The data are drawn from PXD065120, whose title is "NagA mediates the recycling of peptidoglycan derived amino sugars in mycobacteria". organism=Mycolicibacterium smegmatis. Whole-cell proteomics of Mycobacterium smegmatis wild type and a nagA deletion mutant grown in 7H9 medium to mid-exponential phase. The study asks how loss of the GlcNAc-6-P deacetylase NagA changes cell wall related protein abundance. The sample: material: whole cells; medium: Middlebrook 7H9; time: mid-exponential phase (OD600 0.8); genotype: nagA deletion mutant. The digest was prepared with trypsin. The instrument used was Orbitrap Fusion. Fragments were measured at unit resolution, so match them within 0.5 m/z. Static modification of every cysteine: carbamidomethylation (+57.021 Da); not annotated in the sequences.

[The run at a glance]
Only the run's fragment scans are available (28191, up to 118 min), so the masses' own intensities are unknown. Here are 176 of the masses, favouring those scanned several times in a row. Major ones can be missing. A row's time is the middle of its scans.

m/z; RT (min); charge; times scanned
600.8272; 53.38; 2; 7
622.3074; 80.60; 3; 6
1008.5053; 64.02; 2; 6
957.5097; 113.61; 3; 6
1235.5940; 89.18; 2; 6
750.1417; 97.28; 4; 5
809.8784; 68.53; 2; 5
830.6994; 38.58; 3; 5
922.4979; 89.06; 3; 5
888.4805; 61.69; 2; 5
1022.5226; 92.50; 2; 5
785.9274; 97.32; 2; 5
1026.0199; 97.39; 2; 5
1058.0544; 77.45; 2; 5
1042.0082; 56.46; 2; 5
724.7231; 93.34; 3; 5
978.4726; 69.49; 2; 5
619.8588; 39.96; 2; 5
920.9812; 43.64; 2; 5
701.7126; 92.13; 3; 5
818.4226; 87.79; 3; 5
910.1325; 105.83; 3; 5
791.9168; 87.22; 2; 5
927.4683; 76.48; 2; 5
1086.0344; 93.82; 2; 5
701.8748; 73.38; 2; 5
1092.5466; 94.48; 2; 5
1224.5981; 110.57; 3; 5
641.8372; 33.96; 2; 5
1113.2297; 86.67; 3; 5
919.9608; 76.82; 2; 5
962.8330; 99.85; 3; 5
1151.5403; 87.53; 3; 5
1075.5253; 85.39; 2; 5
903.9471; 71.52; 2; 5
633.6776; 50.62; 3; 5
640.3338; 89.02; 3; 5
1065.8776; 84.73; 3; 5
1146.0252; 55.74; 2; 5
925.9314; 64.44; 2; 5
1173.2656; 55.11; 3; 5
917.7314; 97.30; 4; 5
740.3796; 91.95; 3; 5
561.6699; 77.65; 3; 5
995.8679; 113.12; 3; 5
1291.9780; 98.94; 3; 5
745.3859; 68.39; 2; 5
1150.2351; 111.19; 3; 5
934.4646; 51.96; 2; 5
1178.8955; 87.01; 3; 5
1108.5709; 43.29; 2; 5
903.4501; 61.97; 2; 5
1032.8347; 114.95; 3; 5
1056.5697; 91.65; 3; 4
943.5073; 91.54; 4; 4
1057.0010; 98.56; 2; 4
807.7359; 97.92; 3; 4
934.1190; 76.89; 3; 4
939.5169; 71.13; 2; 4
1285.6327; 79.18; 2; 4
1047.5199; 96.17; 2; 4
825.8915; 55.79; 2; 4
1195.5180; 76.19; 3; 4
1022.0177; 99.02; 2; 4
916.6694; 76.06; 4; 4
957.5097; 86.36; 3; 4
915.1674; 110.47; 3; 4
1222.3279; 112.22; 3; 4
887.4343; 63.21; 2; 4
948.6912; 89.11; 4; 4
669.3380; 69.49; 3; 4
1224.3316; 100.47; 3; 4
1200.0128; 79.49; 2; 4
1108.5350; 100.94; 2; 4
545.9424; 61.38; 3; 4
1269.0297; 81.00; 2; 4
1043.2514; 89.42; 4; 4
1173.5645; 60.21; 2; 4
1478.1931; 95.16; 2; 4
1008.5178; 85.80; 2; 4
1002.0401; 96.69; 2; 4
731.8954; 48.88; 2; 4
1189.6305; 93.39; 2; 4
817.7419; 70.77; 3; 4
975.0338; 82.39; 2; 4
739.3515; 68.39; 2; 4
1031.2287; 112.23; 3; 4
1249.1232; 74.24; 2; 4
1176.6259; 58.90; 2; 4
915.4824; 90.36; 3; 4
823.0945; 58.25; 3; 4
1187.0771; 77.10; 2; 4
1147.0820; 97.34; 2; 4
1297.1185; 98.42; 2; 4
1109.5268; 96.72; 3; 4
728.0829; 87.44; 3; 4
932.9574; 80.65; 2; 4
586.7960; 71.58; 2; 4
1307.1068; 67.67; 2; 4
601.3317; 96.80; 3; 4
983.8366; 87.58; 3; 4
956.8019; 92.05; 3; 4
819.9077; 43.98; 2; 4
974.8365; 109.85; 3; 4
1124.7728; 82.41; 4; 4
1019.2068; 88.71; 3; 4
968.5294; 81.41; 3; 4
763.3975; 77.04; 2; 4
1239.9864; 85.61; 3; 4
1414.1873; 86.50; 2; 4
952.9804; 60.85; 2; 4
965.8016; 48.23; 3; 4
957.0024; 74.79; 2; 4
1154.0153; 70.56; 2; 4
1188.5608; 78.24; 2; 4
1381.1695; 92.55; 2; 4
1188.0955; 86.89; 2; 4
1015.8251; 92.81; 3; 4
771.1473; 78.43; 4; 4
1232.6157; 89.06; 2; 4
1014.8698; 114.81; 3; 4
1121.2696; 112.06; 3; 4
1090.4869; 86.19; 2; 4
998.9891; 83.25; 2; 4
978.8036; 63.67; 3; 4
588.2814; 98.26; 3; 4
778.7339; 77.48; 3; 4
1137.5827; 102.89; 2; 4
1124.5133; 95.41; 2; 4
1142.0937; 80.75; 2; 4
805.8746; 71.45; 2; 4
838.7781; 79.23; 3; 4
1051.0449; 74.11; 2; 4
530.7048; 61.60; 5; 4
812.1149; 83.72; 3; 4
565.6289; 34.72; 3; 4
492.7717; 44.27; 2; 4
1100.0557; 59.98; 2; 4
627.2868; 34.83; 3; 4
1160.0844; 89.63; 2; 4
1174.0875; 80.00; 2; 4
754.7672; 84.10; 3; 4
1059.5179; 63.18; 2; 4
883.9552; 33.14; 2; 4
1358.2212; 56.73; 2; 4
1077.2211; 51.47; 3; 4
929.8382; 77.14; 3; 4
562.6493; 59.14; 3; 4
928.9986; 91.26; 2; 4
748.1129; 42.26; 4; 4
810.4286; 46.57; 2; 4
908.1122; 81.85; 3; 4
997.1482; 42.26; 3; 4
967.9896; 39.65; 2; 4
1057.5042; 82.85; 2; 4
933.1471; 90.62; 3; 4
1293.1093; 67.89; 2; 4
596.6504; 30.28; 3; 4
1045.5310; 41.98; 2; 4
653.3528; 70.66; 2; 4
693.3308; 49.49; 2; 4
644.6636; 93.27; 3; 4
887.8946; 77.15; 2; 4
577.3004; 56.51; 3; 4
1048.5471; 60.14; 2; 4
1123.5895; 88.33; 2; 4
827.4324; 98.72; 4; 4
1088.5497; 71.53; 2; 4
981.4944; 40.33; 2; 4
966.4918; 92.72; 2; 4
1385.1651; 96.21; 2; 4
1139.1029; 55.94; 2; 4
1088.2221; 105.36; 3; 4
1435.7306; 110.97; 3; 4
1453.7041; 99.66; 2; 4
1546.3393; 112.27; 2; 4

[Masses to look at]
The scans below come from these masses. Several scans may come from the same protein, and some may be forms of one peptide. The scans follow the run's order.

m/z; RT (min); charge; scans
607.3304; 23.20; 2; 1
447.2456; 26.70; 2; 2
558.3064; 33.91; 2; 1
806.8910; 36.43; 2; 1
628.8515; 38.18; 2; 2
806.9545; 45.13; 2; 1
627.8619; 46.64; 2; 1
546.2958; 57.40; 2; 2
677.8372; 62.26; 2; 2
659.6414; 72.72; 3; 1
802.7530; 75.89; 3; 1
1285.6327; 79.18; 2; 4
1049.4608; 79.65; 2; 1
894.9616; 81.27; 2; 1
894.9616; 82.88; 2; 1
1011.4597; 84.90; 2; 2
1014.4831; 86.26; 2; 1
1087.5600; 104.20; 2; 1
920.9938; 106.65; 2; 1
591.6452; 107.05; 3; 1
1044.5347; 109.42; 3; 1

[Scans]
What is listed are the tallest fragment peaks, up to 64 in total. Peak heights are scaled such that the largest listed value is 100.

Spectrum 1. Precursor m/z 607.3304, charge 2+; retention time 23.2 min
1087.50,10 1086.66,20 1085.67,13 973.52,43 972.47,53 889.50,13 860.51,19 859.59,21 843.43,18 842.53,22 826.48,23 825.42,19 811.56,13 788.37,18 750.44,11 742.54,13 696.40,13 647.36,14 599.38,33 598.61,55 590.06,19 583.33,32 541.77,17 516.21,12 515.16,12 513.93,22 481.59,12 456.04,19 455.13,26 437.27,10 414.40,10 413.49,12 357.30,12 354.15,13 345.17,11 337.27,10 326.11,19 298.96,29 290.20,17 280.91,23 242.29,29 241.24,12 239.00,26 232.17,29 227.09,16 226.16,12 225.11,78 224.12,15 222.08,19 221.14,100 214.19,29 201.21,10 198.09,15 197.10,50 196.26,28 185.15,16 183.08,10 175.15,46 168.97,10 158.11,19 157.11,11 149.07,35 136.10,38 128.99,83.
Candidates, best first:
* KLLAGNTPEDR, secure, 99%
Marked peaks:
1087.50,10(?) 1086.66,20(?) 1085.67,13(y10) 973.52,43(?) 972.47,53(y9) 889.50,13(?) 860.51,19(?) 859.59,21(y8) 843.43,18(?) 842.53,22(?) 826.48,23(?) 825.42,19(?) 811.56,13(?) 788.37,18(y7) 750.44,11(?) 742.54,13(?) 696.40,13(?) 647.36,14(?) 599.38,33(?) 598.61,55(precursor-H2O++) 590.06,19(?) 583.33,32(?) 541.77,17(?) 516.21,12(?) 515.16,12(?) 513.93,22(?) 481.59,12(?) 456.04,19(?) 455.13,26(?) 437.27,10(?) 414.40,10(?) 413.49,12(?) 357.30,12(?) 354.15,13(?) 345.17,11(?) 337.27,10(b3-H2O) 326.11,19(?) 298.96,29(?) 290.20,17(y2) 280.91,23(?) 242.29,29(b2) 241.24,12(?) 239.00,26(?) 232.17,29(?) 227.09,16(?) 226.16,12(?) 225.11,78(b2-NH3) 224.12,15(b2-H2O) 222.08,19(?) 221.14,100(?) 214.19,29(a2) 201.21,10(?) 198.09,15(?) 197.10,50(?) 196.26,28(?) 185.15,16(?) 183.08,10(?) 175.15,46(y1) 168.97,10(?) 158.11,19(y1-NH3) 157.11,11(y1-H2O) 149.07,35(?) 136.10,38(?) 128.99,83(?).

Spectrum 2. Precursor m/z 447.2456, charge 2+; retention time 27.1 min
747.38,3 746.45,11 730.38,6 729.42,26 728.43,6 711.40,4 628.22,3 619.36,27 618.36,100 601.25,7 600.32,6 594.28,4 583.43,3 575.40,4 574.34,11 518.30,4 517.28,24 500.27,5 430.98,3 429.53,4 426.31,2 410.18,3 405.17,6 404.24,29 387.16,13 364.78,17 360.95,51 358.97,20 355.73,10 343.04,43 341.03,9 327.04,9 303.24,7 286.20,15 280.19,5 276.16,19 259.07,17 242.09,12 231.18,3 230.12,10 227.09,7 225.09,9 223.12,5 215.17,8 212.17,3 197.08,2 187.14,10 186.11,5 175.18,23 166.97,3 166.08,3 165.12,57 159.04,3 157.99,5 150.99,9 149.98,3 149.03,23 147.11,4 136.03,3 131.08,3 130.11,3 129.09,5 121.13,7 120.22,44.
Candidates, best first:
* FQTLTQR, secure, 98%
Marked peaks:
747.38,3(y6 isotope) 746.45,11(y6) 730.38,6(y6-NH3 isotope) 729.42,26(y6-NH3) 728.43,6(y6-H2O) 711.40,4(?) 628.22,3(?) 619.36,27(y5 isotope) 618.36,100(y5) 601.25,7(?) 600.32,6(y5-H2O) 594.28,4(?) 583.43,3(?) 575.40,4(b5-NH3 isotope) 574.34,11(b5-NH3) 518.30,4(y4 isotope) 517.28,24(y4) 500.27,5(y4-NH3) 430.98,3(?) 429.53,4(?) 426.31,2(?) 410.18,3(?) 405.17,6(y3 isotope) 404.24,29(y3) 387.16,13(y3-NH3) 364.78,17(?) 360.95,51(?) 358.97,20(?) 355.73,10(?) 343.04,43(?) 341.03,9(?) 327.04,9(?) 303.24,7(y2) 286.20,15(y2-NH3) 280.19,5(?) 276.16,19(b2) 259.07,17(b2-NH3 or y4++) 242.09,12(?) 231.18,3(?) 230.12,10(?) 227.09,7(?) 225.09,9(?) 223.12,5(?) 215.17,8(?) 212.17,3(?) 197.08,2(?) 187.14,10(?) 186.11,5(?) 175.18,23(y1) 166.97,3(?) 166.08,3(?) 165.12,57(?) 159.04,3(?) 157.99,5(?) 150.99,9(?) 149.98,3(?) 149.03,23(?) 147.11,4(?) 136.03,3(?) 131.08,3(?) 130.11,3(?) 129.09,5(?) 121.13,7(?) 120.22,44(?).

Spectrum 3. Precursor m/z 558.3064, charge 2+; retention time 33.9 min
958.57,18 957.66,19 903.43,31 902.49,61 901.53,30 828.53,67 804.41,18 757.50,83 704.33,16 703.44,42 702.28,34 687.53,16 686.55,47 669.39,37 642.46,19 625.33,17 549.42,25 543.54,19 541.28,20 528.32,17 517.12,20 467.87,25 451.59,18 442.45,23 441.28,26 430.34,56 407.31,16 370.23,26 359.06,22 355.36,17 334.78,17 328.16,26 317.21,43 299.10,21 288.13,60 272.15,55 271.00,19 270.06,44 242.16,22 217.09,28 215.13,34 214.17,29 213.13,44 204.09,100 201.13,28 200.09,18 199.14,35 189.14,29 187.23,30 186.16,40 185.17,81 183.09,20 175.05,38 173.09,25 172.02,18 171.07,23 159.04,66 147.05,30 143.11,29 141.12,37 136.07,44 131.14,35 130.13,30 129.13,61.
Candidates, best first:
* ASEAAQQLLGK, secure, 99%
Marked peaks:
958.57,18(?) 957.66,19(y9) 903.43,31(?) 902.49,61(?) 901.53,30(?) 828.53,67(y8) 804.41,18(?) 757.50,83(y7) 704.33,16(?) 703.44,42(?) 702.28,34(?) 687.53,16(y6 isotope) 686.55,47(y6) 669.39,37(?) 642.46,19(?) 625.33,17(?) 549.42,25(precursor-H2O++) 543.54,19(?) 541.28,20(b6-NH3 or y5-NH3) 528.32,17(?) 517.12,20(?) 467.87,25(?) 451.59,18(?) 442.45,23(?) 441.28,26(?) 430.34,56(y4) 407.31,16(?) 370.23,26(?) 359.06,22(b4) 355.36,17(?) 334.78,17(?) 328.16,26(?) 317.21,43(y3) 299.10,21(?) 288.13,60(b3) 272.15,55(?) 271.00,19(?) 270.06,44(b3-H2O) 242.16,22(?) 217.09,28(?) 215.13,34(?) 214.17,29(?) 213.13,44(?) 204.09,100(y2) 201.13,28(?) 200.09,18(?) 199.14,35(?) 189.14,29(?) 187.23,30(?) 186.16,40(?) 185.17,81(?) 183.09,20(?) 175.05,38(?) 173.09,25(?) 172.02,18(?) 171.07,23(?) 159.04,66(b2) 147.05,30(y1) 143.11,29(?) 141.12,37(b2-H2O) 136.07,44(?) 131.14,35(a2) 130.13,30(?) 129.13,61(y1-H2O).

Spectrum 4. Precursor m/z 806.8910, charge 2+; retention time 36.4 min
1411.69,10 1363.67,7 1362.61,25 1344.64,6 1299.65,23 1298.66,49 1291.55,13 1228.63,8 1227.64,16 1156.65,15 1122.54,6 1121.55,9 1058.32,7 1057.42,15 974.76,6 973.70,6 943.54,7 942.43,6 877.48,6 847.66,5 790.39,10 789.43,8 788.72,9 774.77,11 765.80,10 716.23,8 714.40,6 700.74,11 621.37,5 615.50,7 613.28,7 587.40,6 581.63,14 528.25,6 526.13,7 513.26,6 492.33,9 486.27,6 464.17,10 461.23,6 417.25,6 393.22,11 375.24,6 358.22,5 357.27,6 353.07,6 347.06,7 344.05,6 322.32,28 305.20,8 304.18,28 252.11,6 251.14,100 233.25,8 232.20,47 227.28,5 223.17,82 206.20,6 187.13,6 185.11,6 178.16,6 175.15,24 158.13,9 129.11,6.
Candidates, best first:
* HLAAVDELNEM[+15.9949]AQR, probable, 90%
Marked peaks:
1411.69,10(?) 1363.67,7(y12 isotope) 1362.61,25(y12) 1344.64,6(y12-H2O) 1299.65,23(?) 1298.66,49(?) 1291.55,13(y11) 1228.63,8(?) 1227.64,16(?) 1156.65,15(?) 1122.54,6(y9 isotope) 1121.55,9(y9) 1058.32,7(?) 1057.42,15(?) 974.76,6(?) 973.70,6(?) 943.54,7(?) 942.43,6(?) 877.48,6(y7) 847.66,5(?) 790.39,10(?) 789.43,8(?) 788.72,9(?) 774.77,11(?) 765.80,10(?) 716.23,8(?) 714.40,6(?) 700.74,11(?) 621.37,5(?) 615.50,7(?) 613.28,7(?) 587.40,6(?) 581.63,14(?) 528.25,6(?) 526.13,7(?) 513.26,6(?) 492.33,9(b5) 486.27,6(?) 464.17,10(a5) 461.23,6(?) 417.25,6(?) 393.22,11(b4) 375.24,6(b4-H2O) 358.22,5(?) 357.27,6(y3-NH3) 353.07,6(?) 347.06,7(?) 344.05,6(?) 322.32,28(b3) 305.20,8(?) 304.18,28(b3-H2O) 252.11,6(?) 251.14,100(b2) 233.25,8(?) 232.20,47(?) 227.28,5(?) 223.17,82(a2) 206.20,6(?) 187.13,6(?) 185.11,6(?) 178.16,6(?) 175.15,24(y1) 158.13,9(y1-NH3) 129.11,6(?).

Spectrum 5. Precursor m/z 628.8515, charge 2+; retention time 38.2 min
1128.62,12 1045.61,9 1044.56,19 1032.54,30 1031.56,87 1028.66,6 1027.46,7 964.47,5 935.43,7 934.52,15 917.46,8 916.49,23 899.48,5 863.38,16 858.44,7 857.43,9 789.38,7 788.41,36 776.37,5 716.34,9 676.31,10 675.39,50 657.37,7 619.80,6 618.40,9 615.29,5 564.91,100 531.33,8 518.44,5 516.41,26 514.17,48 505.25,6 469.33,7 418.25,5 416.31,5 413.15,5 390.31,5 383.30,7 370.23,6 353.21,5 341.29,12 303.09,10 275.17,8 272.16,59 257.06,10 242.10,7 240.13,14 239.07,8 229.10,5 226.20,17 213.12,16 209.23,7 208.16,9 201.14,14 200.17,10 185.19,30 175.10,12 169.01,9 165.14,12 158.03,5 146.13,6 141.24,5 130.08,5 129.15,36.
Candidates, best first:
* VIQQIGSLNER, secure, 99%
Marked peaks:
1128.62,12(?) 1045.61,9(y9 isotope) 1044.56,19(y9) 1032.54,30(?) 1031.56,87(?) 1028.66,6(?) 1027.46,7(y9-NH3) 964.47,5(?) 935.43,7(?) 934.52,15(?) 917.46,8(y8 isotope) 916.49,23(y8) 899.48,5(y8-NH3) 863.38,16(?) 858.44,7(?) 857.43,9(?) 789.38,7(y7 isotope) 788.41,36(y7) 776.37,5(?) 716.34,9(?) 676.31,10(y6 isotope) 675.39,50(y6) 657.37,7(y6-H2O) 619.80,6(?) 618.40,9(y5) 615.29,5(?) 564.91,100(?) 531.33,8(y4) 518.44,5(?) 516.41,26(?) 514.17,48(?) 505.25,6(?) 469.33,7(b4) 418.25,5(y3) 416.31,5(?) 413.15,5(?) 390.31,5(?) 383.30,7(?) 370.23,6(?) 353.21,5(?) 341.29,12(b3) 303.09,10(?) 275.17,8(?) 272.16,59(?) 257.06,10(?) 242.10,7(?) 240.13,14(?) 239.07,8(?) 229.10,5(?) 226.20,17(?) 213.12,16(b2) 209.23,7(?) 208.16,9(?) 201.14,14(?) 200.17,10(?) 185.19,30(a2) 175.10,12(y1) 169.01,9(?) 165.14,12(?) 158.03,5(y1-NH3) 146.13,6(?) 141.24,5(?) 130.08,5(?) 129.15,36(?).

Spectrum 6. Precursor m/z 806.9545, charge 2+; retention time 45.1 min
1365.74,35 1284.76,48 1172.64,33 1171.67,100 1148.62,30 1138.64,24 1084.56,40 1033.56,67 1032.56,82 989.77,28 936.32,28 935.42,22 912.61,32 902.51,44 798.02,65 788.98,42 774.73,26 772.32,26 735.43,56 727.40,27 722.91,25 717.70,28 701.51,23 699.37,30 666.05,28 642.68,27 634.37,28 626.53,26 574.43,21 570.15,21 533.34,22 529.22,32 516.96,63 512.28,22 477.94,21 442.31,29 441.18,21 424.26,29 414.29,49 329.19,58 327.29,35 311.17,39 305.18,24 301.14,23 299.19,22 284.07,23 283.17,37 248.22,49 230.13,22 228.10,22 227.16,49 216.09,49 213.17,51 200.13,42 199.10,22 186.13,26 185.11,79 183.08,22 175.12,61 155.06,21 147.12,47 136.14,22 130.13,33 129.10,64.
Candidates, best first:
* GGTLLGSDARPLGAVTK, secure, 98%
Marked peaks:
1365.74,35(b15) 1284.76,48(y13) 1172.64,33(y12 isotope) 1171.67,100(y12) 1148.62,30(?) 1138.64,24(b12) 1084.56,40(?) 1033.56,67(?) 1032.56,82(?) 989.77,28(?) 936.32,28(?) 935.42,22(?) 912.61,32(y9) 902.51,44(?) 798.02,65(precursor-H2O++) 788.98,42(?) 774.73,26(?) 772.32,26(b9) 735.43,56(?) 727.40,27(?) 722.91,25(?) 717.70,28(?) 701.51,23(?) 699.37,30(y14++) 666.05,28(?) 642.68,27(?) 634.37,28(?) 626.53,26(?) 574.43,21(?) 570.15,21(?) 533.34,22(?) 529.22,32(?) 516.96,63(?) 512.28,22(?) 477.94,21(?) 442.31,29(b5) 441.18,21(?) 424.26,29(b5-H2O) 414.29,49(a5) 329.19,58(b4) 327.29,35(?) 311.17,39(b4-H2O) 305.18,24(?) 301.14,23(a4) 299.19,22(?) 284.07,23(?) 283.17,37(?) 248.22,49(y2) 230.13,22(y2-H2O) 228.10,22(?) 227.16,49(?) 216.09,49(b3) 213.17,51(?) 200.13,42(?) 199.10,22(b3-NH3) 186.13,26(?) 185.11,79(?) 183.08,22(?) 175.12,61(?) 155.06,21(?) 147.12,47(y1) 136.14,22(?) 130.13,33(?) 129.10,64(y1-H2O).

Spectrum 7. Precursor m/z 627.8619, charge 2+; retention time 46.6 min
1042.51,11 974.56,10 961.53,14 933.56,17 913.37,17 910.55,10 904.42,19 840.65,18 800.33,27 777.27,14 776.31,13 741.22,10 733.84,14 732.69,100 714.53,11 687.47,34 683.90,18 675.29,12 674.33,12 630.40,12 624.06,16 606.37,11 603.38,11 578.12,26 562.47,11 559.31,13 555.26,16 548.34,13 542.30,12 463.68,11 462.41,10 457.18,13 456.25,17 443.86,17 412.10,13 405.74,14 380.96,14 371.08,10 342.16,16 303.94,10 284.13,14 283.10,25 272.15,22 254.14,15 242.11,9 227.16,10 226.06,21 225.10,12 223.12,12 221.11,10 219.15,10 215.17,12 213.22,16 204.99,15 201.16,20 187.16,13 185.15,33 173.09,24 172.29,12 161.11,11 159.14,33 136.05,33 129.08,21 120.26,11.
Candidates, best first:
* IVELIGAQNAAR, probable, 90%
Marked peaks:
1042.51,11(y10) 974.56,10(?) 961.53,14(?) 933.56,17(?) 913.37,17(y9) 910.55,10(?) 904.42,19(?) 840.65,18(?) 800.33,27(y8) 777.27,14(?) 776.31,13(?) 741.22,10(?) 733.84,14(?) 732.69,100(?) 714.53,11(?) 687.47,34(y7) 683.90,18(?) 675.29,12(?) 674.33,12(?) 630.40,12(y6) 624.06,16(?) 606.37,11(?) 603.38,11(?) 578.12,26(?) 562.47,11(?) 559.31,13(y5) 555.26,16(?) 548.34,13(?) 542.30,12(?) 463.68,11(?) 462.41,10(?) 457.18,13(?) 456.25,17(?) 443.86,17(?) 412.10,13(?) 405.74,14(?) 380.96,14(?) 371.08,10(?) 342.16,16(b3) 303.94,10(?) 284.13,14(?) 283.10,25(?) 272.15,22(?) 254.14,15(?) 242.11,9(?) 227.16,10(?) 226.06,21(?) 225.10,12(?) 223.12,12(?) 221.11,10(?) 219.15,10(?) 215.17,12(?) 213.22,16(b2) 204.99,15(?) 201.16,20(?) 187.16,13(?) 185.15,33(a2) 173.09,24(?) 172.29,12(?) 161.11,11(?) 159.14,33(?) 136.05,33(?) 129.08,21(?) 120.26,11(?).

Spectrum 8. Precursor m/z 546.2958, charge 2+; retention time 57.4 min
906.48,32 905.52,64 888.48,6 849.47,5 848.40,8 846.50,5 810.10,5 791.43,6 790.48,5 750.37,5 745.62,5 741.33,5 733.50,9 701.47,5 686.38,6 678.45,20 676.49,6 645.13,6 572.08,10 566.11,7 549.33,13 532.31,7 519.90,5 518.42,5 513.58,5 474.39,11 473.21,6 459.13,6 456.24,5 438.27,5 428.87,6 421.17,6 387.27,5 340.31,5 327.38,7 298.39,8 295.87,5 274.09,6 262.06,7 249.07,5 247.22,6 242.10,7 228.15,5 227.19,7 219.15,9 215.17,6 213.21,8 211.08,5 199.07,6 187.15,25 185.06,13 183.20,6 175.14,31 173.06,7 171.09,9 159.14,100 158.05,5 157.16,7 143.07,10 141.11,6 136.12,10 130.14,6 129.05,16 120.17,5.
Candidates, best first:
* SVGGLEQFVR, secure, 99%
Marked peaks:
906.48,32(y8 isotope) 905.52,64(y8) 888.48,6(y8-NH3) 849.47,5(y7 isotope) 848.40,8(y7) 846.50,5(?) 810.10,5(?) 791.43,6(y6) 790.48,5(a8) 750.37,5(?) 745.62,5(?) 741.33,5(?) 733.50,9(?) 701.47,5(?) 686.38,6(?) 678.45,20(y5) 676.49,6(?) 645.13,6(?) 572.08,10(?) 566.11,7(?) 549.33,13(y4) 532.31,7(y4-NH3) 519.90,5(?) 518.42,5(?) 513.58,5(?) 474.39,11(?) 473.21,6(?) 459.13,6(?) 456.24,5(?) 438.27,5(?) 428.87,6(?) 421.17,6(?) 387.27,5(?) 340.31,5(?) 327.38,7(?) 298.39,8(?) 295.87,5(?) 274.09,6(?) 262.06,7(?) 249.07,5(?) 247.22,6(?) 242.10,7(?) 228.15,5(?) 227.19,7(?) 219.15,9(?) 215.17,6(?) 213.21,8(?) 211.08,5(?) 199.07,6(?) 187.15,25(b2) 185.06,13(?) 183.20,6(?) 175.14,31(y1) 173.06,7(?) 171.09,9(?) 159.14,100(a2) 158.05,5(?) 157.16,7(y1-H2O) 143.07,10(?) 141.11,6(?) 136.12,10(?) 130.14,6(?) 129.05,16(?) 120.17,5(imm F).

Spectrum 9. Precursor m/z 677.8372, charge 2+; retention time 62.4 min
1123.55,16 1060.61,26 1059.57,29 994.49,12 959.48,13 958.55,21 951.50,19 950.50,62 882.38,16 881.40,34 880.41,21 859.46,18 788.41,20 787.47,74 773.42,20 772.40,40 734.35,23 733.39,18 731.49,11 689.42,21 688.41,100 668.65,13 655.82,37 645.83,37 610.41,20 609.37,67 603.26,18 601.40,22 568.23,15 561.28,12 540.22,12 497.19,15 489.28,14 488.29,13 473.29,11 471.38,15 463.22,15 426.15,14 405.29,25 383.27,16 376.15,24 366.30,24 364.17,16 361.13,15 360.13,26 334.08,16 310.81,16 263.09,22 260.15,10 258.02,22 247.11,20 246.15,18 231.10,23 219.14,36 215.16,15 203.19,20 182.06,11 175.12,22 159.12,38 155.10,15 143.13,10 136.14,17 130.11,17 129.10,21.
Candidates, best first:
* AADM[+15.9949]YVSLELAR, secure, 99%
Marked peaks:
1123.55,16(?) 1060.61,26(?) 1059.57,29(?) 994.49,12(?) 959.48,13(?) 958.55,21(?) 951.50,19(y8 isotope) 950.50,62(y8) 882.38,16(?) 881.40,34(?) 880.41,21(?) 859.46,18(?) 788.41,20(y7 isotope) 787.47,74(y7) 773.42,20(?) 772.40,40(?) 734.35,23(?) 733.39,18(?) 731.49,11(?) 689.42,21(y6 isotope) 688.41,100(y6) 668.65,13(?) 655.82,37(?) 645.83,37(?) 610.41,20(?) 609.37,67(?) 603.26,18(?) 601.40,22(y5) 568.23,15(b5) 561.28,12(?) 540.22,12(a5) 497.19,15(?) 489.28,14(?) 488.29,13(y4) 473.29,11(?) 471.38,15(?) 463.22,15(?) 426.15,14(?) 405.29,25(b4) 383.27,16(?) 376.15,24(?) 366.30,24(?) 364.17,16(?) 361.13,15(?) 360.13,26(?) 334.08,16(?) 310.81,16(?) 263.09,22(?) 260.15,10(?) 258.02,22(b3) 247.11,20(?) 246.15,18(y2) 231.10,23(?) 219.14,36(?) 215.16,15(?) 203.19,20(?) 182.06,11(?) 175.12,22(y1) 159.12,38(?) 155.10,15(?) 143.13,10(b2) 136.14,17(imm Y) 130.11,17(?) 129.10,21(?).

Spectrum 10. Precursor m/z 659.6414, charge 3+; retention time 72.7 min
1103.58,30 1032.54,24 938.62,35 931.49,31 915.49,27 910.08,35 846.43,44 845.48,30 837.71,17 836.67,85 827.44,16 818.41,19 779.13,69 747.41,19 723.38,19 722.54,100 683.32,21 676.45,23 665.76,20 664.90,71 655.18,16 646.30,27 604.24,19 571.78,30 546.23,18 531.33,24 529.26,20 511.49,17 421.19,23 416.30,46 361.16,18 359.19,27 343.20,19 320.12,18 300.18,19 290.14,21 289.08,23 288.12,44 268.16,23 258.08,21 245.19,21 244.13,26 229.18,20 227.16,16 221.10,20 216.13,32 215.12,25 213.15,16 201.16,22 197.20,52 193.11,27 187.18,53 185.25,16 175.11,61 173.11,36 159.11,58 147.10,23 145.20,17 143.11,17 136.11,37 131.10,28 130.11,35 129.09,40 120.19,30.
Candidates, best first:
* TGFDIDWARPGDDDVAAR, secure, 99%
Marked peaks:
1103.58,30(?) 1032.54,24(?) 938.62,35(y17++) 931.49,31(?) 915.49,27(y9) 910.08,35(y16++) 846.43,44(?) 845.48,30(?) 837.71,17(?) 836.67,85(y15++) 827.44,16(?) 818.41,19(y8) 779.13,69(y14++) 747.41,19(?) 723.38,19(?) 722.54,100(y13++) 683.32,21(?) 676.45,23(?) 665.76,20(?) 664.90,71(y12++) 655.18,16(?) 646.30,27(y6) 604.24,19(?) 571.78,30(y11++) 546.23,18(?) 531.33,24(y5) 529.26,20(?) 511.49,17(?) 421.19,23(b4) 416.30,46(y4) 361.16,18(?) 359.19,27(?) 343.20,19(?) 320.12,18(?) 300.18,19(y3-NH3) 290.14,21(?) 289.08,23(?) 288.12,44(b3-H2O) 268.16,23(?) 258.08,21(?) 245.19,21(?) 244.13,26(?) 229.18,20(y2-NH3) 227.16,16(?) 221.10,20(?) 216.13,32(?) 215.12,25(?) 213.15,16(?) 201.16,22(?) 197.20,52(?) 193.11,27(?) 187.18,53(?) 185.25,16(?) 175.11,61(y1) 173.11,36(?) 159.11,58(?) 147.10,23(?) 145.20,17(?) 143.11,17(?) 136.11,37(?) 131.10,28(?) 130.11,35(?) 129.09,40(?) 120.19,30(imm F).

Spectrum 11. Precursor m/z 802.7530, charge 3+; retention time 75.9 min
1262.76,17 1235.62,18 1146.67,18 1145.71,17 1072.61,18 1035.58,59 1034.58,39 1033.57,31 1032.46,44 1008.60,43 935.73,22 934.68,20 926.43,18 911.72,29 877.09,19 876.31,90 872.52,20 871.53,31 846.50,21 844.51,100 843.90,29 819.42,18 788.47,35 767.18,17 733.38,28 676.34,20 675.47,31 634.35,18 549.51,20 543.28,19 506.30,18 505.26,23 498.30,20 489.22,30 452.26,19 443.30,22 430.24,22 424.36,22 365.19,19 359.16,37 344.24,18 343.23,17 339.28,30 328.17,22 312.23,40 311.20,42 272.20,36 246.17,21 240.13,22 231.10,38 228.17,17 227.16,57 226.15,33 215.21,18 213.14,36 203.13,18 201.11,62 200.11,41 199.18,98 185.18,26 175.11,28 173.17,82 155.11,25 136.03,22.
Candidates, best first:
* LITEQAPGAILNLHM[+15.9949]IADNEAR, secure, 99%
Marked peaks:
1262.76,17(?) 1235.62,18(?) 1146.67,18(?) 1145.71,17(?) 1072.61,18(y9) 1035.58,59(?) 1034.58,39(?) 1033.57,31(?) 1032.46,44(?) 1008.60,43(?) 935.73,22(?) 934.68,20(?) 926.43,18(?) 911.72,29(y17++) 877.09,19(?) 876.31,90(y16++) 872.52,20(?) 871.53,31(?) 846.50,21(?) 844.51,100(?) 843.90,29(?) 819.42,18(?) 788.47,35(y7) 767.18,17(?) 733.38,28(?) 676.34,20(?) 675.47,31(y6) 634.35,18(?) 549.51,20(?) 543.28,19(?) 506.30,18(?) 505.26,23(?) 498.30,20(?) 489.22,30(y4) 452.26,19(?) 443.30,22(?) 430.24,22(?) 424.36,22(?) 365.19,19(?) 359.16,37(?) 344.24,18(?) 343.23,17(?) 339.28,30(?) 328.17,22(b3) 312.23,40(?) 311.20,42(?) 272.20,36(?) 246.17,21(y2) 240.13,22(?) 231.10,38(?) 228.17,17(?) 227.16,57(b2) 226.15,33(?) 215.21,18(?) 213.14,36(?) 203.13,18(?) 201.11,62(?) 200.11,41(?) 199.18,98(a2) 185.18,26(?) 175.11,28(y1) 173.17,82(?) 155.11,25(?) 136.03,22(?).

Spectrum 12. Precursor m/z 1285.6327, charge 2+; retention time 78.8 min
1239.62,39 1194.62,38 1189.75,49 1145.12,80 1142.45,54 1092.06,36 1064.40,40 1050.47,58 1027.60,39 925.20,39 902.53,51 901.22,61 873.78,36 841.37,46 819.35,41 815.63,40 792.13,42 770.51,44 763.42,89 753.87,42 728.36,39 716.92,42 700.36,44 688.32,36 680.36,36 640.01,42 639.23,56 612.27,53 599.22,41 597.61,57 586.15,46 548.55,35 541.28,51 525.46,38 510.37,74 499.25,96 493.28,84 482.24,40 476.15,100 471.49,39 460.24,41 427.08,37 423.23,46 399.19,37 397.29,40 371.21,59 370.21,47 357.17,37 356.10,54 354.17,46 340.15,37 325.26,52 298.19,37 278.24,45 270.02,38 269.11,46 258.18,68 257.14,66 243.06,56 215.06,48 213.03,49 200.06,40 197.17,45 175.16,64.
Candidates, best first:
* GAQIELSAAPAEPLGDATDASETISR, probable, 90%
Marked peaks:
1239.62,39(?) 1194.62,38(?) 1189.75,49(?) 1145.12,80(?) 1142.45,54(?) 1092.06,36(?) 1064.40,40(?) 1050.47,58(y10) 1027.60,39(?) 925.20,39(?) 902.53,51(?) 901.22,61(?) 873.78,36(?) 841.37,46(b9) 819.35,41(?) 815.63,40(?) 792.13,42(?) 770.51,44(b8) 763.42,89(y7) 753.87,42(?) 728.36,39(?) 716.92,42(y14++) 700.36,44(?) 688.32,36(?) 680.36,36(?) 640.01,42(?) 639.23,56(?) 612.27,53(b6) 599.22,41(?) 597.61,57(?) 586.15,46(?) 548.55,35(?) 541.28,51(?) 525.46,38(?) 510.37,74(?) 499.25,96(b5) 493.28,84(?) 482.24,40(b5-NH3) 476.15,100(y4) 471.49,39(?) 460.24,41(?) 427.08,37(?) 423.23,46(?) 399.19,37(?) 397.29,40(?) 371.21,59(?) 370.21,47(b4) 357.17,37(?) 356.10,54(?) 354.17,46(?) 340.15,37(?) 325.26,52(?) 298.19,37(?) 278.24,45(?) 270.02,38(?) 269.11,46(?) 258.18,68(?) 257.14,66(b3) 243.06,56(?) 215.06,48(?) 213.03,49(?) 200.06,40(?) 197.17,45(?) 175.16,64(y1).

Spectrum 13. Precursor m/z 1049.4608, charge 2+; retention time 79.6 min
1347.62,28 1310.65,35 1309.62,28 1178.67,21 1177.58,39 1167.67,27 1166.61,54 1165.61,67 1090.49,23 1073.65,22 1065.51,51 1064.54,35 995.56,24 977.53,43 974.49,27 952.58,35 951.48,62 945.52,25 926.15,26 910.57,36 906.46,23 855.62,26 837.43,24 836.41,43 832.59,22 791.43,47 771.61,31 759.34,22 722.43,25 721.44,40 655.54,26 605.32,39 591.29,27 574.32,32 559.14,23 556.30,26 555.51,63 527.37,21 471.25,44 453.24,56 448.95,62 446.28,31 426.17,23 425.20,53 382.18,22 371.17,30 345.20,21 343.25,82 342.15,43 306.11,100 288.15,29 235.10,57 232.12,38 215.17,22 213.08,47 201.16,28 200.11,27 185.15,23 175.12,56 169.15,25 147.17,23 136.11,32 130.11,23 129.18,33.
Candidates, best first:
* SM[+15.9949]AFYASM[+15.9949]SIADGEFDPVK, secure, 99%
Marked peaks:
1347.62,28(?) 1310.65,35(?) 1309.62,28(?) 1178.67,21(y11 isotope) 1177.58,39(y11) 1167.67,27(?) 1166.61,54(?) 1165.61,67(?) 1090.49,23(y10) 1073.65,22(?) 1065.51,51(?) 1064.54,35(?) 995.56,24(?) 977.53,43(y9) 974.49,27(?) 952.58,35(?) 951.48,62(?) 945.52,25(?) 926.15,26(?) 910.57,36(?) 906.46,23(y8) 855.62,26(?) 837.43,24(?) 836.41,43(?) 832.59,22(?) 791.43,47(y7) 771.61,31(?) 759.34,22(?) 722.43,25(?) 721.44,40(?) 655.54,26(?) 605.32,39(y5) 591.29,27(?) 574.32,32(?) 559.14,23(?) 556.30,26(?) 555.51,63(?) 527.37,21(?) 471.25,44(?) 453.24,56(b4) 448.95,62(?) 446.28,31(?) 426.17,23(?) 425.20,53(a4) 382.18,22(?) 371.17,30(?) 345.20,21(?) 343.25,82(y3) 342.15,43(?) 306.11,100(b3) 288.15,29(b3-H2O) 235.10,57(b2) 232.12,38(?) 215.17,22(?) 213.08,47(?) 201.16,28(?) 200.11,27(?) 185.15,23(?) 175.12,56(?) 169.15,25(?) 147.17,23(y1) 136.11,32(imm Y) 130.11,23(?) 129.18,33(y1-H2O).

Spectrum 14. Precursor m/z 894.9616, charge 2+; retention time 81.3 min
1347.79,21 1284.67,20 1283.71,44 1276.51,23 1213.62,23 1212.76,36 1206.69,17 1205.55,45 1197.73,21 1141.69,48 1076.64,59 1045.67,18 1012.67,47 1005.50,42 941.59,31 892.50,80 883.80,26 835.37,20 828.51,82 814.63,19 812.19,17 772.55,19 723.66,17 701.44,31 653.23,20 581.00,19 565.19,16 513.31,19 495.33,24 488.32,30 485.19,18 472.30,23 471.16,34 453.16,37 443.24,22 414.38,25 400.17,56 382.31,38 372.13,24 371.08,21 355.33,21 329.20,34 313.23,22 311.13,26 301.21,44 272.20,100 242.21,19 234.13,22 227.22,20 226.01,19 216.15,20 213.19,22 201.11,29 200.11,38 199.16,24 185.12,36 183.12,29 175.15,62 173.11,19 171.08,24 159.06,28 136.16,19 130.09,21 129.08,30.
Candidates, best first:
* ISAGLAAEALGAM[+15.9949]EEALR, secure, 99%
Marked peaks:
1347.79,21(y13) 1284.67,20(b14-H2O isotope) 1283.71,44(b14-H2O) 1276.51,23(y12) 1213.62,23(?) 1212.76,36(?) 1206.69,17(y11 isotope) 1205.55,45(y11) 1197.73,21(?) 1141.69,48(?) 1076.64,59(y10) 1045.67,18(?) 1012.67,47(?) 1005.50,42(y9) 941.59,31(?) 892.50,80(y8) 883.80,26(?) 835.37,20(y7) 828.51,82(?) 814.63,19(?) 812.19,17(?) 772.55,19(?) 723.66,17(?) 701.44,31(?) 653.23,20(?) 581.00,19(?) 565.19,16(?) 513.31,19(b6) 495.33,24(b6-H2O) 488.32,30(y4) 485.19,18(?) 472.30,23(?) 471.16,34(?) 453.16,37(?) 443.24,22(?) 414.38,25(a5) 400.17,56(?) 382.31,38(?) 372.13,24(?) 371.08,21(?) 355.33,21(?) 329.20,34(b4) 313.23,22(?) 311.13,26(b4-H2O) 301.21,44(a4) 272.20,100(b3) 242.21,19(?) 234.13,22(?) 227.22,20(?) 226.01,19(?) 216.15,20(?) 213.19,22(?) 201.11,29(b2) 200.11,38(?) 199.16,24(?) 185.12,36(?) 183.12,29(b2-H2O) 175.15,62(y1) 173.11,19(a2) 171.08,24(?) 159.06,28(?) 136.16,19(?) 130.09,21(?) 129.08,30(?).

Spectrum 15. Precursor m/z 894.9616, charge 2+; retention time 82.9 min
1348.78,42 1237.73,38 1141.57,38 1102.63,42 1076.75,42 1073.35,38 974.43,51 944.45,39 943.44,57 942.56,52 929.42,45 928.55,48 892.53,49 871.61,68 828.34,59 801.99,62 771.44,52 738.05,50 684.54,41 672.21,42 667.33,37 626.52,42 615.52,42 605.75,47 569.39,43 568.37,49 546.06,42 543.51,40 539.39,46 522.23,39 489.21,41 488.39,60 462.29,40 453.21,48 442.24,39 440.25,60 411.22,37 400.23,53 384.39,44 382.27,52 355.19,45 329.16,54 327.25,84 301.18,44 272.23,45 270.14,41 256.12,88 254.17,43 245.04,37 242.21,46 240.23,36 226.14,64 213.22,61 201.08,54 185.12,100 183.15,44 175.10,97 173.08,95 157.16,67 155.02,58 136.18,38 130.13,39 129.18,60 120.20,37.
The same precursor as scan 14, but 2 min later. Shared peaks include scan 14's b2, b3, b4, y1, y4 and y8.
Candidates, best first:
* ISAGLAAEALGAM[+15.9949]EEALR, probable, 90%
Marked peaks:
1348.78,42(?) 1237.73,38(?) 1141.57,38(?) 1102.63,42(?) 1076.75,42(?) 1073.35,38(?) 974.43,51(?) 944.45,39(?) 943.44,57(?) 942.56,52(?) 929.42,45(?) 928.55,48(?) 892.53,49(y8) 871.61,68(?) 828.34,59(?) 801.99,62(?) 771.44,52(?) 738.05,50(?) 684.54,41(?) 672.21,42(?) 667.33,37(?) 626.52,42(?) 615.52,42(?) 605.75,47(?) 569.39,43(?) 568.37,49(?) 546.06,42(?) 543.51,40(?) 539.39,46(?) 522.23,39(?) 489.21,41(?) 488.39,60(y4) 462.29,40(?) 453.21,48(?) 442.24,39(b5) 440.25,60(?) 411.22,37(?) 400.23,53(?) 384.39,44(?) 382.27,52(?) 355.19,45(?) 329.16,54(b4) 327.25,84(?) 301.18,44(?) 272.23,45(b3) 270.14,41(y2-H2O) 256.12,88(?) 254.17,43(b3-H2O) 245.04,37(?) 242.21,46(?) 240.23,36(?) 226.14,64(?) 213.22,61(?) 201.08,54(b2) 185.12,100(?) 183.15,44(?) 175.10,97(y1) 173.08,95(a2) 157.16,67(?) 155.02,58(?) 136.18,38(?) 130.13,39(?) 129.18,60(?) 120.20,37(?).

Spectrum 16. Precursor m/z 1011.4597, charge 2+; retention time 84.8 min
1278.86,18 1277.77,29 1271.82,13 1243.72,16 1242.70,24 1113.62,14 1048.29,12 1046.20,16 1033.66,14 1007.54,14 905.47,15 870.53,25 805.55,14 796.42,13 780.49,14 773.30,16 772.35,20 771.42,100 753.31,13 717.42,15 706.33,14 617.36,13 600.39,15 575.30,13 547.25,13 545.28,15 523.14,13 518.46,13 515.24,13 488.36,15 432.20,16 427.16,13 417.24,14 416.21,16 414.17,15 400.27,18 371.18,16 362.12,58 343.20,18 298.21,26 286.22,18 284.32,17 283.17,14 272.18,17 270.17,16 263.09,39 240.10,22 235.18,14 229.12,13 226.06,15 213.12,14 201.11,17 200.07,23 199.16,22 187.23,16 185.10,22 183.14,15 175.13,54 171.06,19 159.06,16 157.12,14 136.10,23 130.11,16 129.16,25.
Candidates, best first:
* M[+15.9949]DVFDGVENEVPGELAER, secure, 99%
Marked peaks:
1278.86,18(?) 1277.77,29(?) 1271.82,13(?) 1243.72,16(y11 isotope) 1242.70,24(y11) 1113.62,14(y10) 1048.29,12(?) 1046.20,16(?) 1033.66,14(?) 1007.54,14(?) 905.47,15(?) 870.53,25(y8) 805.55,14(?) 796.42,13(?) 780.49,14(b7) 773.30,16(?) 772.35,20(y7 isotope) 771.42,100(y7) 753.31,13(?) 717.42,15(?) 706.33,14(?) 617.36,13(y5) 600.39,15(?) 575.30,13(?) 547.25,13(?) 545.28,15(?) 523.14,13(?) 518.46,13(?) 515.24,13(?) 488.36,15(y4) 432.20,16(?) 427.16,13(?) 417.24,14(?) 416.21,16(?) 414.17,15(?) 400.27,18(?) 371.18,16(?) 362.12,58(b3) 343.20,18(?) 298.21,26(?) 286.22,18(y2-H2O) 284.32,17(?) 283.17,14(?) 272.18,17(?) 270.17,16(?) 263.09,39(b2) 240.10,22(?) 235.18,14(a2) 229.12,13(?) 226.06,15(?) 213.12,14(?) 201.11,17(?) 200.07,23(?) 199.16,22(?) 187.23,16(?) 185.10,22(?) 183.14,15(?) 175.13,54(y1) 171.06,19(?) 159.06,16(?) 157.12,14(y1-H2O) 136.10,23(?) 130.11,16(?) 129.16,25(?).

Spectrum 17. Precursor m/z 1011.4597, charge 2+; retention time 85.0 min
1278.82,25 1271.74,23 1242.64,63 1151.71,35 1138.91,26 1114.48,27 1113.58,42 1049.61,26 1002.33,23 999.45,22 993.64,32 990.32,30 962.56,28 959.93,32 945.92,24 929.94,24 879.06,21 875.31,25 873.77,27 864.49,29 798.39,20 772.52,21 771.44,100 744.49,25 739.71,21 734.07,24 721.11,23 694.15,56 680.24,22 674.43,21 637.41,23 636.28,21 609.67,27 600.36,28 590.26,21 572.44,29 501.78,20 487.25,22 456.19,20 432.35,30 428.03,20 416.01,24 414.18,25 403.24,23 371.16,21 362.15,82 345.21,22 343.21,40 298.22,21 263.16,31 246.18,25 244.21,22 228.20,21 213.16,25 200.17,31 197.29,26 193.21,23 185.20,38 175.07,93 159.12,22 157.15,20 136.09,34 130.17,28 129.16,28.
Same precursor as scan 16 and at about the same time. Shared peaks include that scan's b2, b3, y1, y7, y10 and y11.
Candidates, best first:
* M[+15.9949]DVFDGVENEVPGELAER, probable, 90%
Marked peaks:
1278.82,25(?) 1271.74,23(?) 1242.64,63(y11) 1151.71,35(?) 1138.91,26(?) 1114.48,27(y10 isotope) 1113.58,42(y10) 1049.61,26(?) 1002.33,23(?) 999.45,22(y9) 993.64,32(?) 990.32,30(?) 962.56,28(?) 959.93,32(?) 945.92,24(?) 929.94,24(?) 879.06,21(?) 875.31,25(?) 873.77,27(?) 864.49,29(?) 798.39,20(?) 772.52,21(y7 isotope) 771.44,100(y7) 744.49,25(?) 739.71,21(?) 734.07,24(?) 721.11,23(?) 694.15,56(?) 680.24,22(?) 674.43,21(y6) 637.41,23(?) 636.28,21(?) 609.67,27(?) 600.36,28(y5-NH3) 590.26,21(?) 572.44,29(?) 501.78,20(?) 487.25,22(?) 456.19,20(?) 432.35,30(?) 428.03,20(?) 416.01,24(?) 414.18,25(?) 403.24,23(?) 371.16,21(?) 362.15,82(b3) 345.21,22(?) 343.21,40(?) 298.22,21(?) 263.16,31(b2) 246.18,25(?) 244.21,22(?) 228.20,21(?) 213.16,25(?) 200.17,31(?) 197.29,26(?) 193.21,23(?) 185.20,38(?) 175.07,93(y1) 159.12,22(?) 157.15,20(y1-H2O) 136.09,34(?) 130.17,28(?) 129.16,28(?).

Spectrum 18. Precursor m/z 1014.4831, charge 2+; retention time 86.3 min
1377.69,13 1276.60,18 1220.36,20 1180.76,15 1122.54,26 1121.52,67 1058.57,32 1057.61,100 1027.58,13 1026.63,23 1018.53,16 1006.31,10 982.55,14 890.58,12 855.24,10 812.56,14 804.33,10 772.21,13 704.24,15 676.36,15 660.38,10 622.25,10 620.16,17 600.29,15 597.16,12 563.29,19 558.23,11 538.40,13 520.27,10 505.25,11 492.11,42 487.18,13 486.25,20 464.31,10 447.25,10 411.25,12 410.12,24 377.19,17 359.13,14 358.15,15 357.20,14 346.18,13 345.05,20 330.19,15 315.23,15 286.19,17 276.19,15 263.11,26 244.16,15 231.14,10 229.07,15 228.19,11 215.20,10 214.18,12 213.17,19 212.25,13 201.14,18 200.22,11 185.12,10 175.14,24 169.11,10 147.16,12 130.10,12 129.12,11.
Candidates, best first:
* M[+15.9949]DFQLTEEQTLLADTTR, secure, 99%
Marked peaks:
1377.69,13(y12) 1276.60,18(y11) 1220.36,20(?) 1180.76,15(?) 1122.54,26(b9-NH3 isotope) 1121.52,67(b9-NH3) 1058.57,32(?) 1057.61,100(?) 1027.58,13(?) 1026.63,23(?) 1018.53,16(y9) 1006.31,10(?) 982.55,14(?) 890.58,12(y8) 855.24,10(?) 812.56,14(?) 804.33,10(?) 772.21,13(?) 704.24,15(?) 676.36,15(y6) 660.38,10(?) 622.25,10(?) 620.16,17(?) 600.29,15(?) 597.16,12(?) 563.29,19(y5) 558.23,11(?) 538.40,13(?) 520.27,10(b4-H2O) 505.25,11(?) 492.11,42(y4) 487.18,13(?) 486.25,20(?) 464.31,10(?) 447.25,10(?) 411.25,12(?) 410.12,24(b3) 377.19,17(y3) 359.13,14(?) 358.15,15(?) 357.20,14(?) 346.18,13(?) 345.05,20(?) 330.19,15(?) 315.23,15(?) 286.19,17(?) 276.19,15(y2) 263.11,26(b2) 244.16,15(?) 231.14,10(?) 229.07,15(?) 228.19,11(?) 215.20,10(?) 214.18,12(?) 213.17,19(?) 212.25,13(?) 201.14,18(?) 200.22,11(?) 185.12,10(?) 175.14,24(y1) 169.11,10(?) 147.16,12(?) 130.10,12(?) 129.12,11(?).

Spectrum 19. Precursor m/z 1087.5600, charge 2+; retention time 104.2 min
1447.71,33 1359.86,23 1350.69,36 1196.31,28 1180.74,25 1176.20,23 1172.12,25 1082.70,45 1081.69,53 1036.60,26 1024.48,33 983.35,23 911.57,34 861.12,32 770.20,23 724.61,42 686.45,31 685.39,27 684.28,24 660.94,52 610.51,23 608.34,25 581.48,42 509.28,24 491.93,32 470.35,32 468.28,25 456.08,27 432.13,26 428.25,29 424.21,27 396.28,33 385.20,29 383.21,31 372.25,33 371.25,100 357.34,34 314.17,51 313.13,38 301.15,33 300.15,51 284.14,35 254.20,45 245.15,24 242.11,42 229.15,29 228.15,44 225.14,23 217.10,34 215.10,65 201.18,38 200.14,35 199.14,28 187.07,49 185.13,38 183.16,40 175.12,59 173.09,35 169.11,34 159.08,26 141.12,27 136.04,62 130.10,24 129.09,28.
Candidates, best first:
* VTALQLTPPDTAEEFWSLR, probable, 90%
Marked peaks:
1447.71,33(y12) 1359.86,23(?) 1350.69,36(y11) 1196.31,28(?) 1180.74,25(a12) 1176.20,23(?) 1172.12,25(?) 1082.70,45(?) 1081.69,53(?) 1036.60,26(b10) 1024.48,33(?) 983.35,23(?) 911.57,34(?) 861.12,32(?) 770.20,23(?) 724.61,42(y12++) 686.45,31(?) 685.39,27(?) 684.28,24(?) 660.94,52(?) 610.51,23(?) 608.34,25(b6-H2O) 581.48,42(?) 509.28,24(?) 491.93,32(?) 470.35,32(?) 468.28,25(?) 456.08,27(?) 432.13,26(?) 428.25,29(?) 424.21,27(?) 396.28,33(?) 385.20,29(b4) 383.21,31(?) 372.25,33(?) 371.25,100(?) 357.34,34(?) 314.17,51(?) 313.13,38(?) 301.15,33(?) 300.15,51(?) 284.14,35(?) 254.20,45(b3-H2O) 245.15,24(?) 242.11,42(?) 229.15,29(?) 228.15,44(?) 225.14,23(?) 217.10,34(?) 215.10,65(?) 201.18,38(b2) 200.14,35(?) 199.14,28(?) 187.07,49(?) 185.13,38(?) 183.16,40(b2-H2O) 175.12,59(y1) 173.09,35(a2) 169.11,34(?) 159.08,26(imm W) 141.12,27(?) 136.04,62(?) 130.10,24(?) 129.09,28(?).

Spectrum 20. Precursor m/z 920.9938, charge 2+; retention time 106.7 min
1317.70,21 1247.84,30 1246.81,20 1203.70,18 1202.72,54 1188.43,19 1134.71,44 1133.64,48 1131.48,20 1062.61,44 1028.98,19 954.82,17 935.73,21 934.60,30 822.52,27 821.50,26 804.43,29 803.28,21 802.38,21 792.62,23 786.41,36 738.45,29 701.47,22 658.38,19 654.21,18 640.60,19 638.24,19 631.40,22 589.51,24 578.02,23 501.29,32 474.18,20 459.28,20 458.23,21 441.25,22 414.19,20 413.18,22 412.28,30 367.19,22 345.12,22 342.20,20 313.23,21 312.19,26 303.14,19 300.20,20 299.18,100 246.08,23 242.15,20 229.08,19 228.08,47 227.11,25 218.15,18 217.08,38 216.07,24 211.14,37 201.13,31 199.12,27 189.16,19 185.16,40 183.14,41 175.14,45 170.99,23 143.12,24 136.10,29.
Candidates, best first:
* SESQYLAQLYSIIGIR, secure, 99%
Marked peaks:
1317.70,21(?) 1247.84,30(?) 1246.81,20(y11) 1203.70,18(?) 1202.72,54(?) 1188.43,19(?) 1134.71,44(y10 isotope) 1133.64,48(y10) 1131.48,20(?) 1062.61,44(y9) 1028.98,19(?) 954.82,17(?) 935.73,21(y8 isotope) 934.60,30(y8) 822.52,27(?) 821.50,26(y7) 804.43,29(y7-NH3) 803.28,21(?) 802.38,21(?) 792.62,23(?) 786.41,36(?) 738.45,29(?) 701.47,22(?) 658.38,19(y6) 654.21,18(?) 640.60,19(?) 638.24,19(?) 631.40,22(?) 589.51,24(?) 578.02,23(?) 501.29,32(?) 474.18,20(?) 459.28,20(?) 458.23,21(y4) 441.25,22(y4-NH3) 414.19,20(?) 413.18,22(?) 412.28,30(?) 367.19,22(?) 345.12,22(y3) 342.20,20(?) 313.23,21(?) 312.19,26(?) 303.14,19(?) 300.20,20(?) 299.18,100(?) 246.08,23(?) 242.15,20(?) 229.08,19(?) 228.08,47(?) 227.11,25(?) 218.15,18(?) 217.08,38(b2) 216.07,24(?) 211.14,37(?) 201.13,31(?) 199.12,27(b2-H2O) 189.16,19(a2) 185.16,40(?) 183.14,41(?) 175.14,45(y1) 170.99,23(?) 143.12,24(?) 136.10,29(imm Y).

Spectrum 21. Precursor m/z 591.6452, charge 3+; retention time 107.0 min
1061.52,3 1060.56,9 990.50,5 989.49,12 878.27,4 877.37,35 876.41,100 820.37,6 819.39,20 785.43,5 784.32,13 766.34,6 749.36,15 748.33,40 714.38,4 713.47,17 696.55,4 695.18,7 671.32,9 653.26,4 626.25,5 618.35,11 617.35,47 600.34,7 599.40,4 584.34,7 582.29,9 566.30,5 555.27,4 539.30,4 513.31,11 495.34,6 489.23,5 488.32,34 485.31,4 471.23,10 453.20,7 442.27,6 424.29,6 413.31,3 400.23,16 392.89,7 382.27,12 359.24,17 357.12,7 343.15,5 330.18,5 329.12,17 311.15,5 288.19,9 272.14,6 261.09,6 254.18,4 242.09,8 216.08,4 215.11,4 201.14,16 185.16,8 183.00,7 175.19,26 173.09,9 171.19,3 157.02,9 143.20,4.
Relative to scan 14, the neutral mass is about 15.99 Da lighter. Shared peaks include scan 14's b2, b3, b4, b6, y1 and y4. Moved by the same mass: scan 14's y7 to 819.39, y8 to 876.41, y9 to 989.49, y10 to 1060.56.
Candidates, best first:
* ISAGLAAEALGAMEEALR, secure, 99%
Marked peaks:
1061.52,3(y10 isotope) 1060.56,9(y10) 990.50,5(y9 isotope) 989.49,12(y9) 878.27,4(?) 877.37,35(y8 isotope) 876.41,100(y8) 820.37,6(y7 isotope) 819.39,20(y7) 785.43,5(b9 isotope) 784.32,13(b9) 766.34,6(?) 749.36,15(y6 isotope) 748.33,40(y6) 714.38,4(b8 isotope) 713.47,17(b8) 696.55,4(?) 695.18,7(?) 671.32,9(?) 653.26,4(?) 626.25,5(?) 618.35,11(y5 isotope) 617.35,47(y5) 600.34,7(y5-NH3) 599.40,4(y5-H2O) 584.34,7(b7) 582.29,9(?) 566.30,5(b7-H2O) 555.27,4(?) 539.30,4(?) 513.31,11(b6) 495.34,6(?) 489.23,5(y4 isotope) 488.32,34(y4) 485.31,4(a6) 471.23,10(y4-NH3) 453.20,7(?) 442.27,6(b5) 424.29,6(b5-H2O) 413.31,3(?) 400.23,16(?) 392.89,7(b9++) 382.27,12(?) 359.24,17(y3) 357.12,7(?) 343.15,5(?) 330.18,5(?) 329.12,17(b4) 311.15,5(b4-H2O) 288.19,9(y2) 272.14,6(b3) 261.09,6(?) 254.18,4(b3-H2O) 242.09,8(?) 216.08,4(?) 215.11,4(?) 201.14,16(b2) 185.16,8(?) 183.00,7(?) 175.19,26(y1) 173.09,9(a2) 171.19,3(?) 157.02,9(y1-H2O) 143.20,4(?).

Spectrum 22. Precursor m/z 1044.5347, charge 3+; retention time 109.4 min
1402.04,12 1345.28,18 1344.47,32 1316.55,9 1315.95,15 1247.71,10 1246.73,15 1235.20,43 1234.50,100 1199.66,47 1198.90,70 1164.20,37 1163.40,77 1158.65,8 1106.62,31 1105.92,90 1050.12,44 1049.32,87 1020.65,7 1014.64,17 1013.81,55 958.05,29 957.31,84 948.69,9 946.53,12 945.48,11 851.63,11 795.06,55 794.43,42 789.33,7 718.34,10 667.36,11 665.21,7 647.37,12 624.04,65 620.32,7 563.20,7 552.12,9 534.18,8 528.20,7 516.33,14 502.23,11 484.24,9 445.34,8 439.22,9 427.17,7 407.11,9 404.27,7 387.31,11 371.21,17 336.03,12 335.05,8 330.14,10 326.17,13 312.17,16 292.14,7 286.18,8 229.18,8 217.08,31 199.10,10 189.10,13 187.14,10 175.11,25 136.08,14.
Candidates, best first:
* DTLDGYAADIALPLDLLDSEPFRNELVR, secure, 99%
Marked peaks:
1402.04,12(y25++) 1345.28,18(?) 1344.47,32(y24++) 1316.55,9(b13) 1315.95,15(y23++) 1247.71,10(y10 isotope) 1246.73,15(y10) 1235.20,43(?) 1234.50,100(y22++) 1199.66,47(?) 1198.90,70(y21++) 1164.20,37(?) 1163.40,77(y20++) 1158.65,8(?) 1106.62,31(b11) 1105.92,90(y19++) 1050.12,44(?) 1049.32,87(y18++) 1020.65,7(?) 1014.64,17(?) 1013.81,55(y17++) 958.05,29(?) 957.31,84(y16++) 948.69,9(?) 946.53,12(?) 945.48,11(?) 851.63,11(?) 795.06,55(?) 794.43,42(y13++) 789.33,7(b8-H2O) 718.34,10(b7-H2O) 667.36,11(?) 665.21,7(b6) 647.37,12(b6-H2O) 624.04,65(y10++) 620.32,7(?) 563.20,7(?) 552.12,9(?) 534.18,8(?) 528.20,7(?) 516.33,14(y4) 502.23,11(b5) 484.24,9(b5-H2O) 445.34,8(b4) 439.22,9(?) 427.17,7(b4-H2O) 407.11,9(?) 404.27,7(b8++) 387.31,11(y3) 371.21,17(?) 336.03,12(?) 335.05,8(?) 330.14,10(b3) 326.17,13(?) 312.17,16(b3-H2O) 292.14,7(?) 286.18,8(?) 229.18,8(?) 217.08,31(b2) 199.10,10(b2-H2O) 189.10,13(a2) 187.14,10(?) 175.11,25(y1) 136.08,14(imm Y).

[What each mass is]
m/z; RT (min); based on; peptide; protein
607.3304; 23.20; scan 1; KLLAGNTPEDR; Nuclease (I7G300)
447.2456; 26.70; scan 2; FQTLTQR; Acyl-CoA dehydrogenase domain protein (A0R6D7)
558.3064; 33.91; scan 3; ASEAAQQLLGK; Nuclease (I7G300)
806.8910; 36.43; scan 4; HLAAVDELNEM[+15.9949]AQR; Nuclease (I7G300)
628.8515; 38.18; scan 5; VIQQIGSLNER; Nuclease (I7G300)
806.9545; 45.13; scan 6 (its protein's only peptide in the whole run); GGTLLGSDARPLGAVTK; gatD (rests on one peptide)
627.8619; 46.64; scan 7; IVELIGAQNAAR; Amidohydrolase 2 (A0QPD7)
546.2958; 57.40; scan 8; SVGGLEQFVR; Nuclease (I7G300)
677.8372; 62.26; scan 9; AADM[+15.9949]YVSLELAR; Acyl-CoA dehydrogenase domain protein (A0R6D7)
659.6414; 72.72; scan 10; TGFDIDWARPGDDDVAAR; Amidohydrolase 2 (A0QPD7)
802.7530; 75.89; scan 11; LITEQAPGAILNLHM[+15.9949]IADNEAR; Nuclease (I7G300)
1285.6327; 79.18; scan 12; GAQIELSAAPAEPLGDATDASETISR; Acyl-CoA dehydrogenase domain protein (A0R6D7)
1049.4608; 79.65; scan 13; SM[+15.9949]AFYASM[+15.9949]SIADGEFDPVK; Acyl-CoA dehydrogenase domain protein (A0R6D7)
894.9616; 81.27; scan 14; ISAGLAAEALGAM[+15.9949]EEALR; Acyl-CoA dehydrogenase domain protein (A0R6D7)
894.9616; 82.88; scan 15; ISAGLAAEALGAM[+15.9949]EEALR; Acyl-CoA dehydrogenase domain protein (A0R6D7)
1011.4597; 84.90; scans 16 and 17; M[+15.9949]DVFDGVENEVPGELAER; Amidohydrolase 2 (A0QPD7)
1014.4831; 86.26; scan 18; M[+15.9949]DFQLTEEQTLLADTTR; Acyl-CoA dehydrogenase domain protein (A0R6D7)
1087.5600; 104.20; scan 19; VTALQLTPPDTAEEFWSLR; Nuclease (I7G300)
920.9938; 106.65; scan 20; SESQYLAQLYSIIGIR; Nuclease (I7G300)
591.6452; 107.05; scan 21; ISAGLAAEALGAMEEALR; Acyl-CoA dehydrogenase domain protein (A0R6D7)
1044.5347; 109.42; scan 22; DTLDGYAADIALPLDLLDSEPFRNELVR; Nuclease (I7G300)

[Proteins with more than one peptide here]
- Scans 1, 3, 4, 5, 8, 11, 19, 20 and 22: 9 peptides of Nuclease (MSMEI_0363, I7G300). These scans cover residues 182-208, 214-223, 377-395, 715-725, 754-781, 852-873, 905-918 and 946-956 of its 1118 residues.
- Scans 2, 9, 12, 13, 14, 15, 18 and 21: 6 peptides of Acyl-CoA dehydrogenase domain protein (MSMEG_6512, A0R6D7). These scans cover residues 1-17, 196-221, 226-243 and 262-299 of its 369 residues.
- Scans 7, 10, 16 and 17: 3 peptides of Amidohydrolase 2 (MSMEG_0362, A0QPD7). These scans cover residues 1-18, 189-206 and 370-381 of its 387 residues.